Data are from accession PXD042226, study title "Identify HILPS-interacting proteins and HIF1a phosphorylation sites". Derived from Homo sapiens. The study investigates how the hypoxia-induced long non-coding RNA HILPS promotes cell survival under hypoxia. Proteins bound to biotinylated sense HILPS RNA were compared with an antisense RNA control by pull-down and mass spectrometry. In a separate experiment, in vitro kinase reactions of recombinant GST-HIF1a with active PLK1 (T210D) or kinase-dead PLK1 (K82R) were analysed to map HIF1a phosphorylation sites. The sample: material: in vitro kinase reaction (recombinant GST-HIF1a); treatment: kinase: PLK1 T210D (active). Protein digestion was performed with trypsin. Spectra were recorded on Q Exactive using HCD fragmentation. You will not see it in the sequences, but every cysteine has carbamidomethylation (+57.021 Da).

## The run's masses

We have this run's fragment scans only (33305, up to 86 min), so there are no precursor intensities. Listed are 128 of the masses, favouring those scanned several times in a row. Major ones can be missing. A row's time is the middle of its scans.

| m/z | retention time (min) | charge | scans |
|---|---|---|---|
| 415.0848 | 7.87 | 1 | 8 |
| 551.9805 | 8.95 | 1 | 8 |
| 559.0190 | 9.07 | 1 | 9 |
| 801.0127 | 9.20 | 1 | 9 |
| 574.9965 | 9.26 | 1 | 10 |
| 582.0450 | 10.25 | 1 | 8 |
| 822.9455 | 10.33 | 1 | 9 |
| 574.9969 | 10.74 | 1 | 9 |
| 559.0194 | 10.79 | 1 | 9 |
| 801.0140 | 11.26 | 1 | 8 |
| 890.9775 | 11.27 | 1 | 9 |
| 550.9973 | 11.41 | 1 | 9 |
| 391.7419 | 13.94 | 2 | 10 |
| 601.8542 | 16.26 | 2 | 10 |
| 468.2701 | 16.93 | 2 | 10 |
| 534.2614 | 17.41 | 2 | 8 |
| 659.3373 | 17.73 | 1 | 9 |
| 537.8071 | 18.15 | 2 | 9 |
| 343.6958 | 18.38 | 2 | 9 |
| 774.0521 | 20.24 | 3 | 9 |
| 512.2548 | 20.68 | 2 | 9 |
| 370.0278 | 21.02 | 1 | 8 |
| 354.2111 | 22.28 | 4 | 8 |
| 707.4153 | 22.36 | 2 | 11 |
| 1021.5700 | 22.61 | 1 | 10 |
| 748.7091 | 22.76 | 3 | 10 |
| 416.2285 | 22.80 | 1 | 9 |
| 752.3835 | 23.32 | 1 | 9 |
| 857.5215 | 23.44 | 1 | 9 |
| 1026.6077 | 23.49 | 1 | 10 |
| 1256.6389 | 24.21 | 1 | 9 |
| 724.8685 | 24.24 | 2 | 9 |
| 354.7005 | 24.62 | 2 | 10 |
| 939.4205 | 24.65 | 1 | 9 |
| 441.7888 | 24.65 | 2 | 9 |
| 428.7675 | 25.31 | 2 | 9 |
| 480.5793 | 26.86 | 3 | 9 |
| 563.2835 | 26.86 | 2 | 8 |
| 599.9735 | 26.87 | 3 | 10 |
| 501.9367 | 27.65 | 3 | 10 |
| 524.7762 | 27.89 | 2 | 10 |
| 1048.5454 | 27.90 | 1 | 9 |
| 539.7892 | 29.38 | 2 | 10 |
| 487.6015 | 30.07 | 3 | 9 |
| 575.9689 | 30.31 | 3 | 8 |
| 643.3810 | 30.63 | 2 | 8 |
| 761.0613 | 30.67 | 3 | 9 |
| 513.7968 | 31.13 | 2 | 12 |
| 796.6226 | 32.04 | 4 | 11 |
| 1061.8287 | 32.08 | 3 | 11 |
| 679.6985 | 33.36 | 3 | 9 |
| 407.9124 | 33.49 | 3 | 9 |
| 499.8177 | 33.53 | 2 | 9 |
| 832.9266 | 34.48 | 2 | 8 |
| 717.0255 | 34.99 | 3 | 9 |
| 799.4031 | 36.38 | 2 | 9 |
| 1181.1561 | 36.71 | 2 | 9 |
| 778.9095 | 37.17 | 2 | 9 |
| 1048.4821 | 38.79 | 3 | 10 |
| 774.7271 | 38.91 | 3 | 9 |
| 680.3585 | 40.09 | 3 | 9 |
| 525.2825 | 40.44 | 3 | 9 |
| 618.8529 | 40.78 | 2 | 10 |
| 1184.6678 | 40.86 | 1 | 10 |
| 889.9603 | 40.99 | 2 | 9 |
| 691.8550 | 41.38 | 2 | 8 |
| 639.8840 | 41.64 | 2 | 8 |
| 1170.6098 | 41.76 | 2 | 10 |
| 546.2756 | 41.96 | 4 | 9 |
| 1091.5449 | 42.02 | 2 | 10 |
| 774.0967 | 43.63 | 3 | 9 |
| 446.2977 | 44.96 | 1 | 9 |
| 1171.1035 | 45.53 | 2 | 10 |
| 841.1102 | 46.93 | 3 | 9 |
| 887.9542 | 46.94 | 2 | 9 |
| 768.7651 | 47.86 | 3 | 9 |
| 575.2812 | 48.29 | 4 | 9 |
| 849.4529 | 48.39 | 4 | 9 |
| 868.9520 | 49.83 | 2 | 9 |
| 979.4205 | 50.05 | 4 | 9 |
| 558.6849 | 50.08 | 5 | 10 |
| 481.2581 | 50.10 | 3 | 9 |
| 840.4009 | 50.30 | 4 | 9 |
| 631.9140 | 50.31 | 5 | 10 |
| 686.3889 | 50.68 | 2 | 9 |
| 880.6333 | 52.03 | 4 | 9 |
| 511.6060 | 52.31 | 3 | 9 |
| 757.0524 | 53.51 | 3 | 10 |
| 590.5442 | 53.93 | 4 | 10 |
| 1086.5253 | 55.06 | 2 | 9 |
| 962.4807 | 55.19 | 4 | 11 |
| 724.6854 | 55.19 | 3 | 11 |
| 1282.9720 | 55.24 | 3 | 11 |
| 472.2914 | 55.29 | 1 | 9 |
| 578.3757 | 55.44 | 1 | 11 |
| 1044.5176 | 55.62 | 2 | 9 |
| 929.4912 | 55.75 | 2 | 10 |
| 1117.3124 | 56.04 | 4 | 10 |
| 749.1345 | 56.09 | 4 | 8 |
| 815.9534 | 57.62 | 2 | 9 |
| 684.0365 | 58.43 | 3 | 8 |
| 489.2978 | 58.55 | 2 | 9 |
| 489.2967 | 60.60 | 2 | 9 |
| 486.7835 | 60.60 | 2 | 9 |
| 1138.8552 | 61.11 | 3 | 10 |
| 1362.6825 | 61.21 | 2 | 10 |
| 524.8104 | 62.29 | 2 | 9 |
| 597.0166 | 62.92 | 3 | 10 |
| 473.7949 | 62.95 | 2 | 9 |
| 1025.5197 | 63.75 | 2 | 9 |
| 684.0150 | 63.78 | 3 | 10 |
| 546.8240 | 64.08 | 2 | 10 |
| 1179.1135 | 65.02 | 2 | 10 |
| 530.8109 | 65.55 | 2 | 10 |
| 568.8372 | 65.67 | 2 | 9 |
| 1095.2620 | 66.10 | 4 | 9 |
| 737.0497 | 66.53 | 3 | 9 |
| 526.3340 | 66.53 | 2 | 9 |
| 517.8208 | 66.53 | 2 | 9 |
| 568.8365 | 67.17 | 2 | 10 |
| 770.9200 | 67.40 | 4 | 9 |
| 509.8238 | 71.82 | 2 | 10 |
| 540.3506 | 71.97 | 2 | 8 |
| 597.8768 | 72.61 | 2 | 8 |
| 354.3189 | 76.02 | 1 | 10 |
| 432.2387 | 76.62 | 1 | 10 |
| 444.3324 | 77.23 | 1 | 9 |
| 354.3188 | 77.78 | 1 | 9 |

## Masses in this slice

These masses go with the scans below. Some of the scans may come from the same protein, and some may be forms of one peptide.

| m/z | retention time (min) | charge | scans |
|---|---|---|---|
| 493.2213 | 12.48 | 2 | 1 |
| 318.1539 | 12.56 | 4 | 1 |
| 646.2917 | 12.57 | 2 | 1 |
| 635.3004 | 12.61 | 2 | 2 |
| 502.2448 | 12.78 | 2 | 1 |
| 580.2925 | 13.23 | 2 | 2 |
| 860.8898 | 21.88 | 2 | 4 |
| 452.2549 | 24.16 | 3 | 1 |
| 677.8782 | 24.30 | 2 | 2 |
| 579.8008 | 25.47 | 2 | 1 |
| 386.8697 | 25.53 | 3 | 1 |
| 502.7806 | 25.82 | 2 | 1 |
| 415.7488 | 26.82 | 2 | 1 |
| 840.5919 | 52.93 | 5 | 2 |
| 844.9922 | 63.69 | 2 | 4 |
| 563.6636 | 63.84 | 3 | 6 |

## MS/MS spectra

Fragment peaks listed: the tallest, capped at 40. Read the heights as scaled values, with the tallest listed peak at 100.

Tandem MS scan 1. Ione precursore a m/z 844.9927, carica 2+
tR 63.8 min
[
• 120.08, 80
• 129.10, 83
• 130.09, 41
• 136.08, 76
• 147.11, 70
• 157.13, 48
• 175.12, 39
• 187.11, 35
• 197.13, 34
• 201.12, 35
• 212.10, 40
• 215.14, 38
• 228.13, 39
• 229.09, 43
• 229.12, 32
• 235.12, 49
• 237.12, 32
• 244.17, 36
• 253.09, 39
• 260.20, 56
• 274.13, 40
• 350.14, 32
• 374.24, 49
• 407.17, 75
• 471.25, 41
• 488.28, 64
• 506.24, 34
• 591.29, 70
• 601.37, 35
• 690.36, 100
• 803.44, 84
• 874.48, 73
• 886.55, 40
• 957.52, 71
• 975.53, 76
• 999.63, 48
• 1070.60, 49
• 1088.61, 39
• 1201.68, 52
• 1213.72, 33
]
Explained peaks:
147.11,y1 +K
260.20,y2 +L
374.24,y3 +N
488.28,y4 +N
601.37,y5 +L
886.55,y8 +ATL
999.63,y9 +L
1213.72,y11 +DV
591.29,b6
690.36,b7 +V
803.44,b8 +L
874.48,b9 +A
975.53,b10 +T
1088.61,b11 +L
1201.68,b12 +L
129.10,y1-H2O
130.09,y1-NH3
471.25,y4-NH3
957.52,b10-H2O
1070.60,b11-H2O
157.13,a2
197.13,internal TL-H2O
215.14,internal TL
228.13,internal LN
229.09,internal NN
235.12,internal PH
253.09,internal HD
407.17,internal GPHD
Leading candidate: AIGPHDVLATLLNNLK (prob. 99%)

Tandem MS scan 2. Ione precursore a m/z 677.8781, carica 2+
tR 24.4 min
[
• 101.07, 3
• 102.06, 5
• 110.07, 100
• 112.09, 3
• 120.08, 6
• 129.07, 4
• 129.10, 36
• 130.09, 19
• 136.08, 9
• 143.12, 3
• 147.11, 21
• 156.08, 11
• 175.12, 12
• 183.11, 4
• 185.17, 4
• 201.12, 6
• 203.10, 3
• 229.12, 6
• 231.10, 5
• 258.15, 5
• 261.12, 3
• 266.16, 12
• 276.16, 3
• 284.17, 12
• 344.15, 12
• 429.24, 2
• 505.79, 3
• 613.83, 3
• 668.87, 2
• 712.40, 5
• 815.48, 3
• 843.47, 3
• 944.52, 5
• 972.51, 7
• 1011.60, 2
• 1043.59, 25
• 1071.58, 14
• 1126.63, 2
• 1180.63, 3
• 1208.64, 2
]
Explained peaks:
147.11,y1 +K
284.17,y2 +H
1126.63,y9
229.12,b2 +LD
344.15,b3 +D
712.40,b6 +LVR
972.51,b8 +PY
1071.58,b9 +V
1208.64,b10 +H
129.10,y1-H2O
130.09,y1-NH3
266.16,y2-H2O
201.12,a2
944.52,a8
1043.59,a9
668.87,p-H2O 2+
261.12,internal PY
110.07,H immonium
112.09,R-NH3 immonium
136.08,Y immonium
Leading candidate: LDDLVRPYVHK (prob. 99%)

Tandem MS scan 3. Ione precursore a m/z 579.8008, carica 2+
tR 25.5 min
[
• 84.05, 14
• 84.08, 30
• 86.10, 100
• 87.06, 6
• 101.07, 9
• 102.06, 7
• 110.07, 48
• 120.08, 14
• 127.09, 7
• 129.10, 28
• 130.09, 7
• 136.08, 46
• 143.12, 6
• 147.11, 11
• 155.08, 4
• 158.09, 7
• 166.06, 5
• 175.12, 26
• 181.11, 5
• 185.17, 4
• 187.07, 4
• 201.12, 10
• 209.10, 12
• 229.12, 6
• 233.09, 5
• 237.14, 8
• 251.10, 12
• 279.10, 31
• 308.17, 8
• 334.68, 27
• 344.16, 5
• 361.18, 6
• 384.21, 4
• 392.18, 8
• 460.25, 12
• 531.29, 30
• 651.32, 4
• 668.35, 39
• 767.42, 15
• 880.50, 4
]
Explained peaks:
175.12,y1 +R
361.18,y3 +GE
460.25,y4 +V
531.29,y5 +A
668.35,y6 +H
334.68,y6 2+
767.42,y7 +V
384.21,y7 2+
880.50,y8 +I
279.10,b2 +YD
392.18,b3 +I
158.09,y1-NH3
344.16,y3-NH3
651.32,y6-NH3
251.10,a2
181.11,internal HA-CO
187.07,internal GE
201.12,internal DI-CO
209.10,internal HA
229.12,internal DI
237.14,internal VH
308.17,internal VHA
84.05,E-H2O immonium
86.10,L/I immonium
102.06,E immonium
110.07,H immonium
136.08,Y immonium
Leading candidate: YDIVHAVGER (prob. 99%)

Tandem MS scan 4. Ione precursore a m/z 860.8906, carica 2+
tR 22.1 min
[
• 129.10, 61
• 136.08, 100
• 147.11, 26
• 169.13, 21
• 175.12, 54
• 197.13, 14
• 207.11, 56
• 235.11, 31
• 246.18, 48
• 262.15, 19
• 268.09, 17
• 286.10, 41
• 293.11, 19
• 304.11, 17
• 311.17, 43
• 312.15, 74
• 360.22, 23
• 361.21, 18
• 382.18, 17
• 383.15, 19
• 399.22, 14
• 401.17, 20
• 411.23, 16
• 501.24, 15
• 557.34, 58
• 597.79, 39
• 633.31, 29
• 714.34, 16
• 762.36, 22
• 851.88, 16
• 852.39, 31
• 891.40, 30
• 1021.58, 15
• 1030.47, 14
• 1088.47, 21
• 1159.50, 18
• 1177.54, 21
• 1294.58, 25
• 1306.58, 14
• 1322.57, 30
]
Explained peaks:
175.12,y1 +R
262.15,y2 +S
399.22,y3 +H
633.31,y5 +AY
762.36,y6 +E
891.40,y7 +E
597.79,y9 2+ +FR
235.11,b2 +AY
1088.47,b8
1159.50,b9 +A
1322.57,b10 +Y
382.18,y3-NH3
1030.47,y8-NH3
1177.54,y9-NH3
1306.58,y10-NH3
207.11,a2
1294.58,a10
851.88,p-H2O 2+
852.39,p-NH3 2+
293.11,internal YE
136.08,Y immonium
Leading candidate: AYYEFREEAYHSR (prob. 99%)

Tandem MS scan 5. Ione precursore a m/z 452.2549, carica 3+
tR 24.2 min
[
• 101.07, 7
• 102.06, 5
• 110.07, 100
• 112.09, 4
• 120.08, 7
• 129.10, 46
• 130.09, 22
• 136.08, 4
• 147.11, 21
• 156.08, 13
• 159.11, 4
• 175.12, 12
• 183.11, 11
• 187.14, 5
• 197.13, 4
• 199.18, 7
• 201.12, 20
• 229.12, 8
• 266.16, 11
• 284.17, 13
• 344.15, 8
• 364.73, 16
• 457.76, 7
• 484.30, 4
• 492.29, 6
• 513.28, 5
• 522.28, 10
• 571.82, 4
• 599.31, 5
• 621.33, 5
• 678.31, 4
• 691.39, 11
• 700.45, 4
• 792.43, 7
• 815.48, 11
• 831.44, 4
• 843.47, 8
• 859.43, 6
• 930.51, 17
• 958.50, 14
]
Same neutral mass as scan 2, at another charge and at about the same time. The peaks in common include that scan's b2, b3, y1 and y2.
Explained peaks:
147.11,y1 +K
284.17,y2 +H
621.33,y10 2+
229.12,b2 +LD
344.15,b3 +D
129.10,y1-H2O
130.09,y1-NH3
266.16,y2-H2O
792.43,b7-NH3
201.12,a2
110.07,H immonium
112.09,R-NH3 immonium
136.08,Y immonium
Leading candidate: LDDLVRPYVHK (prob. 99%)

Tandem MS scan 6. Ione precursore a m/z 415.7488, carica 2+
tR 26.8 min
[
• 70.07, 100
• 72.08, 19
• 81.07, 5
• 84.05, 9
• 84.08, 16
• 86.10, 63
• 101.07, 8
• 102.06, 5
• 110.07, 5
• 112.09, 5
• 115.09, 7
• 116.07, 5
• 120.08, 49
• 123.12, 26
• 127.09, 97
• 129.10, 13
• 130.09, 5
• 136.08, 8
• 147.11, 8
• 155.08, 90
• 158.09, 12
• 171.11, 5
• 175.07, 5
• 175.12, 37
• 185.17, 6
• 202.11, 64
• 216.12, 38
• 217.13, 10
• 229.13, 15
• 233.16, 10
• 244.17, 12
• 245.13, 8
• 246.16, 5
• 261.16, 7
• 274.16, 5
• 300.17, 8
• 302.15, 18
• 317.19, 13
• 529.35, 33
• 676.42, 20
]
Explained peaks:
175.12,y1 +R
246.16,y2 +A
317.19,y3 +A
529.35,y5 +IV
676.42,y6 +F
155.08,b2 +GP
302.15,b3 +F
158.09,y1-NH3
229.13,y2-NH3
300.17,y3-NH3
127.09,a2
274.16,a3
171.11,internal VA
217.13,internal PF-CO
233.16,internal FI-CO
245.13,internal PF
261.16,internal FI
70.07,P immonium
72.08,V immonium
86.10,L/I immonium
112.09,R-NH3 immonium
120.08,F immonium
Leading candidate: GPFIVAAR (prob. 99%)

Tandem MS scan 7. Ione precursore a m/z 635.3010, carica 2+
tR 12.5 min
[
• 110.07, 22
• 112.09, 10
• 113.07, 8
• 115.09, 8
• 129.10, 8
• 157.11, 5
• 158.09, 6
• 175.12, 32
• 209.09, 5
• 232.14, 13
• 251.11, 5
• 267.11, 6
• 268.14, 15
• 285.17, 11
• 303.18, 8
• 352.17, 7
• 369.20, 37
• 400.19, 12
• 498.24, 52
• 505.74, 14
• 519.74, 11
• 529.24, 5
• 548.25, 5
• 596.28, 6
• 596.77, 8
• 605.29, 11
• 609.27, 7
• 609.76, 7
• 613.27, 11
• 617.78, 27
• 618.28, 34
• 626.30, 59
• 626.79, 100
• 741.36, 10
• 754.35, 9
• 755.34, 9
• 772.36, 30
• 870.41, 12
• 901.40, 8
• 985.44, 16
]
Explained peaks:
175.12,y1 +R
232.14,y2 +G
369.20,y3 +H
498.24,y4 +E
613.27,y5 +D
741.36,y6 +K
870.41,y7 +E
985.44,y8 +D
285.17,b2 +QR
400.19,b3 +D
529.24,b4 +E
772.36,b6 +KD
901.40,b7 +E
519.74,b8 2+ +H
548.25,b9 2+ +G
157.11,y1-H2O
158.09,y1-NH3
352.17,y3-NH3
268.14,b2-NH3
754.35,b6-H2O
755.34,b6-NH3
626.30,p-H2O 2+
626.79,p-NH3 2+
267.11,internal EH
110.07,H immonium
112.09,R-NH3 immonium
Leading candidate: QRDEKDEHGR (prob. 99%)

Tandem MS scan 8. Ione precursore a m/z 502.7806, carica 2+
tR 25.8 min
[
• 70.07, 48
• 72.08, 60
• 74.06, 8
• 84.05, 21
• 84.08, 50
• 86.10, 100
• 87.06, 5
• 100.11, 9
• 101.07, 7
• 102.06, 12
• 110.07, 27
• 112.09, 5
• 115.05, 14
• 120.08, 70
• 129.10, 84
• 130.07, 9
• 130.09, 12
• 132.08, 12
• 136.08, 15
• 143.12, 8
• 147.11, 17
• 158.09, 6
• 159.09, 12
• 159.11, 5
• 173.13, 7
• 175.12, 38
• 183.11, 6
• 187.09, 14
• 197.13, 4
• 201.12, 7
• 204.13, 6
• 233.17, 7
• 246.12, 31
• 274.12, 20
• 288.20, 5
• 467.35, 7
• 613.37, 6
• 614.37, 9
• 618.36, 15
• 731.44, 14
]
Explained peaks:
175.12,y1 +R
618.36,y5
731.44,y6 +L
274.12,b2 +SW
158.09,y1-NH3
246.12,a2
84.08,K-NH3 immonium
86.10,L/I immonium
112.09,R-NH3 immonium
159.09,W immonium
Leading candidate: SWLSLKDR (prob. 90%)

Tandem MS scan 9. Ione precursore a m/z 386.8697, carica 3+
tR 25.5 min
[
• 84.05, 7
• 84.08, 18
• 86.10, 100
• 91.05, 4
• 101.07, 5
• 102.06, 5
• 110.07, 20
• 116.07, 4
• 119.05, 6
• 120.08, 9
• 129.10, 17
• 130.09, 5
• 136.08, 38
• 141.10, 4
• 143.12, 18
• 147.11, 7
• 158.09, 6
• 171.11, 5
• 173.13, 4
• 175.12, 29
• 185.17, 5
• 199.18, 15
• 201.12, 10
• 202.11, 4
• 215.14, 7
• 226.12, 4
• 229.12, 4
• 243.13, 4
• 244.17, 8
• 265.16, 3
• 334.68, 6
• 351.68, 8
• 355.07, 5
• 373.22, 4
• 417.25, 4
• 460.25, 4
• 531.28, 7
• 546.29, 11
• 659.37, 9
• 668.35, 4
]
Same neutral mass as scan 3, at another charge and at about the same time. Recurring here: scan 3's y1, y4, y6 and y6 2+.
Explained peaks:
175.12,y1 +R
460.25,y4 +VGE
668.35,y6 +HA
334.68,y6 2+
158.09,y1-NH3
143.12,internal AV-CO
171.11,internal AV
201.12,internal DI-CO
229.12,internal DI
84.05,E-H2O immonium
86.10,L/I immonium
102.06,E immonium
110.07,H immonium
136.08,Y immonium
Leading candidate: YDIVHAVGER (prob. 90%)

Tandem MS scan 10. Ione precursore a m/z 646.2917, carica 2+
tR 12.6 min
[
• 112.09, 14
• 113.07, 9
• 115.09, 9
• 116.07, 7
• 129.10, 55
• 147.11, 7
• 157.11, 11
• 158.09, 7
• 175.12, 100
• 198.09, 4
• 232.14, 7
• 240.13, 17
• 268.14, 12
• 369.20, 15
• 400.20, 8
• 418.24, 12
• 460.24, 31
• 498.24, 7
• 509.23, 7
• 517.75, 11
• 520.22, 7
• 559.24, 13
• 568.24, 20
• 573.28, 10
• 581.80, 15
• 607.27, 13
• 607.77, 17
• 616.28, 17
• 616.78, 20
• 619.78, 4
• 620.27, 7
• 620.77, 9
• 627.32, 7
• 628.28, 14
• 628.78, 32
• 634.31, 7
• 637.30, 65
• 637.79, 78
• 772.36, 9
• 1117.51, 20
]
Compared with scan 7, the neutral mass is about 21.98 Da heavier. Shared peaks include scan 7's b3, b6, y1, y2 and y3. Shifted by that mass, divided by the ion's charge: scan 7's b9 2+ to 559.24, y4 to 520.22.
Explained peaks:
175.12,y1 +R
232.14,y2 +G
369.20,y3 +H
520.22,y4 +E[Cation:Na]
400.20,b3 +QRD
772.36,b6 +EKD
559.24,b9 2+ +E[Cation:Na]HG
157.11,y1-H2O
158.09,y1-NH3
268.14,b2-NH3
112.09,R-NH3 immonium
Leading candidate: QRDEKDEHGR + a sodium ion in place of a proton (+21.982 Da) (site open) (prob. 90%)

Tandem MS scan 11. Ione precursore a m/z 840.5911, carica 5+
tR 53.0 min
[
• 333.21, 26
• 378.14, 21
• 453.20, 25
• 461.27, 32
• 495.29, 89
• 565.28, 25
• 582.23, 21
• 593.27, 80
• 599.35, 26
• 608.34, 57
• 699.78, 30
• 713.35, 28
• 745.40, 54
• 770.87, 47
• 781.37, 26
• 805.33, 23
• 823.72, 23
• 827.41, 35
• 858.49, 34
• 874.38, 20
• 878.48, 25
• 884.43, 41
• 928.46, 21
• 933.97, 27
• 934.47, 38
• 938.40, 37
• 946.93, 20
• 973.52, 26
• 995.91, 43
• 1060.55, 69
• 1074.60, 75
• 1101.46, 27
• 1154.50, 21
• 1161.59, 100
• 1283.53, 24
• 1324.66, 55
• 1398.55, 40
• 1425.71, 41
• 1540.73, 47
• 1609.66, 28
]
Explained peaks:
333.21,y3 +VSK
461.27,y4 +Q
608.34,y5 +F
745.40,y6 +H
858.49,y7 +L
1060.55,y9 +SD
1161.59,y10 +T
1324.66,y11 +Y
1425.71,y12 +T
713.35,y12 2+
1540.73,y13 +D
770.87,y13 2+
827.41,y14 2+ +L
884.43,y15 2+ +N
933.97,y16 2+ +V
593.27,b5
938.40,b16 2+
995.91,b17 2+ +D
495.29,b5-H3PO4
946.93,b17-H3PO4 2+
1101.46,b19-H2O 2+
565.28,a5
378.14,internal S[Phospho]PL
453.20,internal PPEE
934.47,y16 2+ isotope
Leading candidate: SKS[Phospho]PLPPEEEAKDEEEDQTLVNLDTYTSDLHFQVSK (prob. 75%) or S[Phospho]KSPLPPEEEAKDEEEDQTLVNLDTYTSDLHFQVSK (prob. 10%)

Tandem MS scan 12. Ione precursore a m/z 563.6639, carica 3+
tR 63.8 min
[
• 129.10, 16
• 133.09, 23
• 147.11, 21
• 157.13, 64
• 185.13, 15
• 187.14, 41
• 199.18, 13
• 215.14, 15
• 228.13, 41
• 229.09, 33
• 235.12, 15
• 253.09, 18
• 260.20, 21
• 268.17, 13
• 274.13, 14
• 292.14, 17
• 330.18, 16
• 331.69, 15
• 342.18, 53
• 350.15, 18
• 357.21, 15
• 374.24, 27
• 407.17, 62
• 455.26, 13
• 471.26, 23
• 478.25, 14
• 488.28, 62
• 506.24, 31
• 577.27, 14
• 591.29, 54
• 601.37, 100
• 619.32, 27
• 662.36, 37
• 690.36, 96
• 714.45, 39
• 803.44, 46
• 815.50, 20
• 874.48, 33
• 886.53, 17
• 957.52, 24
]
Same neutral mass as scan 1, in a different charge state and at about the same time. Recurring here: that scan's b7, b8, b9, y1, y2, y3, y4 and y5.
Explained peaks:
147.11,y1 +K
260.20,y2 +L
374.24,y3 +N
488.28,y4 +N
601.37,y5 +L
714.45,y6 +L
815.50,y7 +T
886.53,y8 +A
185.13,b2 +AI
591.29,b6
690.36,b7 +V
803.44,b8 +L
874.48,b9 +A
129.10,y1-H2O
357.21,y3-NH3
471.26,y4-NH3
957.52,b10-H2O
157.13,a2
662.36,a7
187.14,internal TL-CO
215.14,internal TL
228.13,internal LN
229.09,internal NN
235.12,internal PH
253.09,internal HD
268.17,internal IGP
292.14,internal GPH
342.18,internal LNN
350.15,internal PHD
407.17,internal GPHD
455.26,internal LLNN
Leading candidate: AIGPHDVLATLLNNLK (prob. 99%)

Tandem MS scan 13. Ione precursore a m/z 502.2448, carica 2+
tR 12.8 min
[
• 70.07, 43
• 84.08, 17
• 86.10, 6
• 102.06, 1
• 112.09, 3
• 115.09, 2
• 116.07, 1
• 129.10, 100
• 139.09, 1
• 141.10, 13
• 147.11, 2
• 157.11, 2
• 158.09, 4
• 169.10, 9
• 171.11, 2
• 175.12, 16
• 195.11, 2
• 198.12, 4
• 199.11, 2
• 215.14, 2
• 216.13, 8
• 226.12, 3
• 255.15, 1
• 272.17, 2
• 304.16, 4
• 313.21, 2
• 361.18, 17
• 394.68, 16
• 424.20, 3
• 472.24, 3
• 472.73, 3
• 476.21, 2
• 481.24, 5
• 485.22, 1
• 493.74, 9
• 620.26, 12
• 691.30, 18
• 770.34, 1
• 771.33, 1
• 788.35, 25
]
Explained peaks:
175.12,y1 +R
304.16,y2 +E
361.18,y3 +G
476.21,y4 +D
620.26,y6 +GS
691.30,y7 +A
788.35,y8 +P
394.68,y8 2+
216.13,b2 +SK
157.11,y1-H2O
158.09,y1-NH3
770.34,y8-H2O
771.33,y8-NH3
198.12,b2-H2O
199.11,b2-NH3
141.10,internal PA-CO
169.10,internal PA
226.12,internal PAG
70.07,P immonium
84.08,K-NH3 immonium
102.06,E immonium
112.09,R-NH3 immonium
Leading candidate: SKPAGSDGER (prob. 99%)

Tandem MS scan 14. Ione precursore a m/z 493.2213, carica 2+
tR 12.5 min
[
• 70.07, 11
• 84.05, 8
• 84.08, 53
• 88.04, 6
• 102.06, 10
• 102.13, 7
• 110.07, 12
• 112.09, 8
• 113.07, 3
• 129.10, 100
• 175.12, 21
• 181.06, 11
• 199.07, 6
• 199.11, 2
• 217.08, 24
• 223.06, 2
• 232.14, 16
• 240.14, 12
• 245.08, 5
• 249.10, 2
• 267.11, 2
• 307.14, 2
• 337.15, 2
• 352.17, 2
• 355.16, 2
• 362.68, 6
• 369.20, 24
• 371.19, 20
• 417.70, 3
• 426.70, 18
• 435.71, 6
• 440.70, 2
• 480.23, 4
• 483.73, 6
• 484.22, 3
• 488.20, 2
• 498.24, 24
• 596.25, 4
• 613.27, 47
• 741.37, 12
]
Relative to scan 7, the neutral mass is about 284.16 Da lighter. The peaks in common include that scan's y1, y2, y3, y4, y5 and y6. Moved by the same mass: that scan's b4 to 245.08 (b2 here), b6 to 488.20 (b4 here).
Explained peaks:
175.12,y1 +R
232.14,y2 +G
369.20,y3 +H
498.24,y4 +E
613.27,y5 +D
307.14,y5 2+
741.37,y6 +K
371.19,y6 2+
435.71,y7 2+ +E
245.08,b2 +DE
488.20,b4 +KD
352.17,y3-NH3
480.23,y4-H2O
596.25,y5-NH3
362.68,y6-NH3 2+
426.70,y7-H2O 2+
355.16,b3-H2O
88.04,a1
217.08,a2
484.22,p-H2O 2+
249.10,internal EH-H2O
267.11,internal EH
84.05,E-H2O immonium
84.08,K-NH3 immonium
102.06,E immonium
110.07,H immonium
112.09,R-NH3 immonium
Leading candidate: DEKDEHGR (prob. 99%)

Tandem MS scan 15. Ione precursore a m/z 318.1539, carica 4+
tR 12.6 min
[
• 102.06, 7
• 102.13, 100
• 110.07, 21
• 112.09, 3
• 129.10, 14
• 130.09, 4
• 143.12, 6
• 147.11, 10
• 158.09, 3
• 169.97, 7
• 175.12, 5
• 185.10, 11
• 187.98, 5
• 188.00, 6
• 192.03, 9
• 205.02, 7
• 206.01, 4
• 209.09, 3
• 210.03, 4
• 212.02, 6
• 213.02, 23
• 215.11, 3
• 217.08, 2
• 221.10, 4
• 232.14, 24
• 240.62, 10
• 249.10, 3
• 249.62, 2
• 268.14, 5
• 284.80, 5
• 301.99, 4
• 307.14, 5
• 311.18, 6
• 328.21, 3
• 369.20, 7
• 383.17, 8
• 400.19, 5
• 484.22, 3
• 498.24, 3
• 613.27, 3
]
The same neutral mass as scan 7, at another charge and at about the same time. The peaks in common include that scan's b3, y1, y2, y3, y4 and y5.
Explained peaks:
175.12,y1 +R
232.14,y2 +G
369.20,y3 +H
185.10,y3 2+
498.24,y4 +E
249.62,y4 2+
613.27,y5 +D
307.14,y5 2+
400.19,b3 +QRD
158.09,y1-NH3
215.11,y2-NH3
240.62,y4-H2O 2+
484.22,y8-H2O 2+
268.14,b2-NH3
383.17,b3-NH3
102.06,E immonium
110.07,H immonium
112.09,R-NH3 immonium
Leading candidate: QRDEKDEHGR (prob. 99%)

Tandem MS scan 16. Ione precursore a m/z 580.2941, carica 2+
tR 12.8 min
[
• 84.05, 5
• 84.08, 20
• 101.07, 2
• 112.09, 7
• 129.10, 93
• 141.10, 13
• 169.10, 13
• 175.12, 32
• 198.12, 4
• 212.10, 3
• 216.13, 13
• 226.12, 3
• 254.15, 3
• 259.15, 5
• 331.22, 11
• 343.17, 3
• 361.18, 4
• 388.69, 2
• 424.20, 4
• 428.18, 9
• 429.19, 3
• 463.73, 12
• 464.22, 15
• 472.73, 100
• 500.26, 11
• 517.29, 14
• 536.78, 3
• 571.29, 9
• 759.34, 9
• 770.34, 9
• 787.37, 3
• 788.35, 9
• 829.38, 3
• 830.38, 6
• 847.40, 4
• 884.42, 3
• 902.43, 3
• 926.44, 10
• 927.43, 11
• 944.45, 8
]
Compared with scan 13, this peptide measures about 156.10 Da heavier. Shared peaks include that scan's b2 and y1. Moved by the same mass, divided by the ion's charge: that scan's y3 to 517.29 (y4 here), y7 to 847.40 (y8 here), y8 to 944.45 (y9 here), y8 2+ to 472.73 (y9 2+ here).
Explained peaks:
175.12,y1 +R
331.22,y2 +R
517.29,y4 +GE
388.69,y7 2+ +GSD
847.40,y8 +A
424.20,y8 2+
944.45,y9 +P
472.73,y9 2+
536.78,y10 2+ +K
216.13,b2 +SK
500.26,y4-NH3
759.34,y7-NH3
830.38,y8-NH3
926.44,y9-H2O
927.43,y9-NH3
463.73,y9-H2O 2+
464.22,y9-NH3 2+
198.12,b2-H2O
571.29,p-H2O 2+
141.10,internal PA-CO
169.10,internal PA
226.12,internal PAG
343.17,internal GER
428.18,internal PAGSD
84.05,E-H2O immonium
84.08,K-NH3 immonium
112.09,R-NH3 immonium
Leading candidate: SKPAGSDGERR (prob. 99%)

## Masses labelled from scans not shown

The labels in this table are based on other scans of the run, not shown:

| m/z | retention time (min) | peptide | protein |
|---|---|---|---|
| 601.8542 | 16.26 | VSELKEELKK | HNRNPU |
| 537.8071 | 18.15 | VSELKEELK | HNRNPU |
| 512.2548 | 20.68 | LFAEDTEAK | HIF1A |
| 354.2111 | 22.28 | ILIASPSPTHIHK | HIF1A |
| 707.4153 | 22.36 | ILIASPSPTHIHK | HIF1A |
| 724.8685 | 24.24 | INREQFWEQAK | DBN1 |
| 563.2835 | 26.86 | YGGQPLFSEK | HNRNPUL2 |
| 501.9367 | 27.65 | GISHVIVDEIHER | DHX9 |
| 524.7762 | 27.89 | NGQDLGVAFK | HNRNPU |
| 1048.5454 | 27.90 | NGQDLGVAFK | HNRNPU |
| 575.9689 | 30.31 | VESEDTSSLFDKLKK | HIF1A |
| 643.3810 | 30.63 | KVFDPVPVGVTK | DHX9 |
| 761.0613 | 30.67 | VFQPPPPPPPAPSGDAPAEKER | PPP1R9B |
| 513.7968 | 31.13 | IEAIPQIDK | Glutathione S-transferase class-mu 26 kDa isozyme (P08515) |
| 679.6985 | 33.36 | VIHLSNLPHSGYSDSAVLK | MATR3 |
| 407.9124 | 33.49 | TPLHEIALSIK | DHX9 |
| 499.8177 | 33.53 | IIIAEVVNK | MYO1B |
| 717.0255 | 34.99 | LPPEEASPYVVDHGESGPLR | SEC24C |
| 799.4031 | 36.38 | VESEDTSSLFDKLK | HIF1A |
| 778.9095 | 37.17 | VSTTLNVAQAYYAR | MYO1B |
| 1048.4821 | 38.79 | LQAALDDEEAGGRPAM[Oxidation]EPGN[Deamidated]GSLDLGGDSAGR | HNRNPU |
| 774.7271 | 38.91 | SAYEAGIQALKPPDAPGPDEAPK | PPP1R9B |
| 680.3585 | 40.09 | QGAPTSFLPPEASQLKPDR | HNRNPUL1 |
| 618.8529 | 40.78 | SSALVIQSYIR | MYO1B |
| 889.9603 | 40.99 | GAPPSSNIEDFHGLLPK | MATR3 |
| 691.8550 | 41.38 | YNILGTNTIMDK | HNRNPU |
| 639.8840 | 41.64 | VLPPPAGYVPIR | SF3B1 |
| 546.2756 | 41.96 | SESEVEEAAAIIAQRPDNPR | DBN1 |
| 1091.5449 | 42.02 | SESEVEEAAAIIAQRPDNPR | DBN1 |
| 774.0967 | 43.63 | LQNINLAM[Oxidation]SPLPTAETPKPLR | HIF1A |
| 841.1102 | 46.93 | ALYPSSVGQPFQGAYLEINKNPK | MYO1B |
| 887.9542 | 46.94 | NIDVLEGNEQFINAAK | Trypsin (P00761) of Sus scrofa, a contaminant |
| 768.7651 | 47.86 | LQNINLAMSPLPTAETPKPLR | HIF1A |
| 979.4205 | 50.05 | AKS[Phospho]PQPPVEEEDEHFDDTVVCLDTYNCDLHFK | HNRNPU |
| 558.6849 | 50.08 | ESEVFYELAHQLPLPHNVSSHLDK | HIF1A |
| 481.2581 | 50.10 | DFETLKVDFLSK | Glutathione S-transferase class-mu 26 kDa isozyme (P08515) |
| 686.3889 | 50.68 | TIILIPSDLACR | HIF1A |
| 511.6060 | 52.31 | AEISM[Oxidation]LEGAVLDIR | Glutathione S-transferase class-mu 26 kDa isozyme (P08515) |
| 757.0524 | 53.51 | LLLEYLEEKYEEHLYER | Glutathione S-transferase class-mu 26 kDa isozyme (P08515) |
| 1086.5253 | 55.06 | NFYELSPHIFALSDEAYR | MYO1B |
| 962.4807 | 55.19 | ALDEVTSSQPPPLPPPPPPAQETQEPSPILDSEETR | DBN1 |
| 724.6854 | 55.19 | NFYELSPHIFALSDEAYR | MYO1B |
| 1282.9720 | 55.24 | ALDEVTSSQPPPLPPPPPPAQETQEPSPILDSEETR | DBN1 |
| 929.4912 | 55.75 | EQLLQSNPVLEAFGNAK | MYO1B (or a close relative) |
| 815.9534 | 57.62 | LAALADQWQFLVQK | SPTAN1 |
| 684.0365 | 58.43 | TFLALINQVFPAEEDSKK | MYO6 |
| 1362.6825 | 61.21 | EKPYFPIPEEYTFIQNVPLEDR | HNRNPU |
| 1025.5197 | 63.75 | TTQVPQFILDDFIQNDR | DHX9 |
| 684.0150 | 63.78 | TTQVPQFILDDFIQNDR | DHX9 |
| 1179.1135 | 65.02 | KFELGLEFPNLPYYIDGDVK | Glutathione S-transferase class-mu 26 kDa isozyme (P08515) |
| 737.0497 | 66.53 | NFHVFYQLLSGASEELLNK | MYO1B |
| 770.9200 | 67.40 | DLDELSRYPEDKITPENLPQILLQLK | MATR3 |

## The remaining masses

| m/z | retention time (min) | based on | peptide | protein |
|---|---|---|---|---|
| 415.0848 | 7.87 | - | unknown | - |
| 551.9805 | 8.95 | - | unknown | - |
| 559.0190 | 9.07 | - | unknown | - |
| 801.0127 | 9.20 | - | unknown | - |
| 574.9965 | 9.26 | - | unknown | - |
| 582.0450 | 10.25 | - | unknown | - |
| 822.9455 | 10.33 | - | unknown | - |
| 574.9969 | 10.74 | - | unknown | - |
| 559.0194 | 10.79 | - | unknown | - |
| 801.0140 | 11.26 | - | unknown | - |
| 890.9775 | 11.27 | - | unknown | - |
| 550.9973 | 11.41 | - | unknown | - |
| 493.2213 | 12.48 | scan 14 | DEKDEHGR | HNRNPUL2 |
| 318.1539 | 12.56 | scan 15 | QRDEKDEHGR | HNRNPUL2 |
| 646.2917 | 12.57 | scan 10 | QRDEKDEHGR with a sodium ion in place of a proton (+21.982 Da) (unlocalised) | HNRNPUL2 |
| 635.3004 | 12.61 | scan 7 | QRDEKDEHGR | HNRNPUL2 |
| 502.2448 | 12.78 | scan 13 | SKPAGSDGER | HNRNPUL2 |
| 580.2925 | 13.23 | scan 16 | SKPAGSDGERR | HNRNPUL2 |
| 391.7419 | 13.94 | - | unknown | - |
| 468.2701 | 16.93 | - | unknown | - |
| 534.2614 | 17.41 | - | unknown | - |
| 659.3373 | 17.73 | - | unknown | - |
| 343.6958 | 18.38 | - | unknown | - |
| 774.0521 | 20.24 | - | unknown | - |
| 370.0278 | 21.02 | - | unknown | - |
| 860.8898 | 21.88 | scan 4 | AYYEFREEAYHSR | HNRNPUL2 |
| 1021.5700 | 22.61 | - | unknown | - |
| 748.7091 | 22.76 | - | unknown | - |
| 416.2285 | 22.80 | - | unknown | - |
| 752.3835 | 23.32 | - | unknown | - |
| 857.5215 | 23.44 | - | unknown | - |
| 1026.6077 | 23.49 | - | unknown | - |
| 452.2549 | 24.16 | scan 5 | LDDLVRPYVHK | SF3B1 |
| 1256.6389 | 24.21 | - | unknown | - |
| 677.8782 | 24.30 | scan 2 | LDDLVRPYVHK | SF3B1 |
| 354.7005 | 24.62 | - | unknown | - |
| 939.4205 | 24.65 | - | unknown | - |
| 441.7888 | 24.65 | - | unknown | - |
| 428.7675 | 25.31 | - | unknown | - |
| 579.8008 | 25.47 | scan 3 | YDIVHAVGER | KIAA1671 |
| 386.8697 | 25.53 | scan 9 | YDIVHAVGER | KIAA1671 |
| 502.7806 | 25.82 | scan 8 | SWLSLKDR | KIAA1671 |
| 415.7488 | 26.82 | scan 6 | GPFIVAAR | KIAA1671 |
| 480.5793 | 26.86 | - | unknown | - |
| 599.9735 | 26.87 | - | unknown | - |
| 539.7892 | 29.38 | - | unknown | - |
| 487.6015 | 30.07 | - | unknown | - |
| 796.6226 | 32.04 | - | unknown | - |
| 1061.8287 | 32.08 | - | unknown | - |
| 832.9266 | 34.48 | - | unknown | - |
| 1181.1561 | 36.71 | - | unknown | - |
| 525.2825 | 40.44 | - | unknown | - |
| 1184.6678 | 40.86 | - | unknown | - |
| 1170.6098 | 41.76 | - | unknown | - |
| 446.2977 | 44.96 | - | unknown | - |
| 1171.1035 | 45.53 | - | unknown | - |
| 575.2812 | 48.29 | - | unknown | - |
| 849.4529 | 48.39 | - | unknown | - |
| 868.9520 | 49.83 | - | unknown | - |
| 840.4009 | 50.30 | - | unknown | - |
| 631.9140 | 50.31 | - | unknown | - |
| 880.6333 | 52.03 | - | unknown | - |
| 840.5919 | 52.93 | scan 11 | SKS[Phospho]PLPPEEEAKDEEEDQTLVNLDTYTSDLHFQVSK (site uncertain) | HNRNPUL2 |
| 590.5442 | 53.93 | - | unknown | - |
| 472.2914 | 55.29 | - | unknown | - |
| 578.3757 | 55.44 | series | likely an ethoxylated polymer, one of a series 44.026 Da apart in neutral mass | - |
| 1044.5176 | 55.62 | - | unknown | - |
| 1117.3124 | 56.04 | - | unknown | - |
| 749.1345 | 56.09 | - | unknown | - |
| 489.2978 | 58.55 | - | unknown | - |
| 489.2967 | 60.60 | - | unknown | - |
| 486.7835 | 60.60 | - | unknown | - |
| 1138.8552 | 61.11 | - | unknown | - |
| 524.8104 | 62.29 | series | likely an ethoxylated polymer, one of a series 44.026 Da apart in neutral mass | - |
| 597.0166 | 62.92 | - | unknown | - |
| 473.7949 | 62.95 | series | likely an ethoxylated polymer, one of a series 44.026 Da apart in neutral mass | - |
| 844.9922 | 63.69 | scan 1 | AIGPHDVLATLLNNLK | SF3B1 |
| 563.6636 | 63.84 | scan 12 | AIGPHDVLATLLNNLK | SF3B1 |
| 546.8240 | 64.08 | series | likely an ethoxylated polymer, one of a series 44.026 Da apart in neutral mass | - |
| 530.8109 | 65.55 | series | likely an ethoxylated polymer, one of a series 44.026 Da apart in neutral mass | - |
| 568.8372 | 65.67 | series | likely an ethoxylated polymer, one of a series 44.026 Da apart in neutral mass | - |
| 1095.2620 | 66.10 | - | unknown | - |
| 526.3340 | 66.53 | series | likely an ethoxylated polymer, one of a series 44.026 Da apart in neutral mass | - |
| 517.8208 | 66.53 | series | likely an ethoxylated polymer, one of a series 44.026 Da apart in neutral mass | - |
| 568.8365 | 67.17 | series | likely an ethoxylated polymer, one of a series 44.026 Da apart in neutral mass | - |
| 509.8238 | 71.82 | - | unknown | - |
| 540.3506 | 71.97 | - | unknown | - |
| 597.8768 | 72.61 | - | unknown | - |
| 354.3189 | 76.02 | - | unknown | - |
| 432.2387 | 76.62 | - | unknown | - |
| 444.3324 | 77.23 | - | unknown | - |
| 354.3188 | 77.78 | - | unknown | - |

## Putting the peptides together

- Scans 1, 2, 5 and 12: 2 peptides of Splicing factor 3B subunit 1 (SF3B1, O75533). These scans cover residues 563-573 and 1087-1102 of its 1304 residues.
- Scans 3, 6, 8 and 9: 3 peptides of Uncharacterized protein KIAA1671 (KIAA1671, Q9BY89). These scans cover residues 733-742, 764-771 and 911-918 of its 1806 residues.
- Scans 4, 7, 10, 11, 13, 14, 15 and 16: 6 peptides of Heterogeneous nuclear ribonucleoprotein U-like protein 2 (HNRNPUL2, Q1KMD3). These scans cover residues 188-198 and 203-261 of its 747 residues.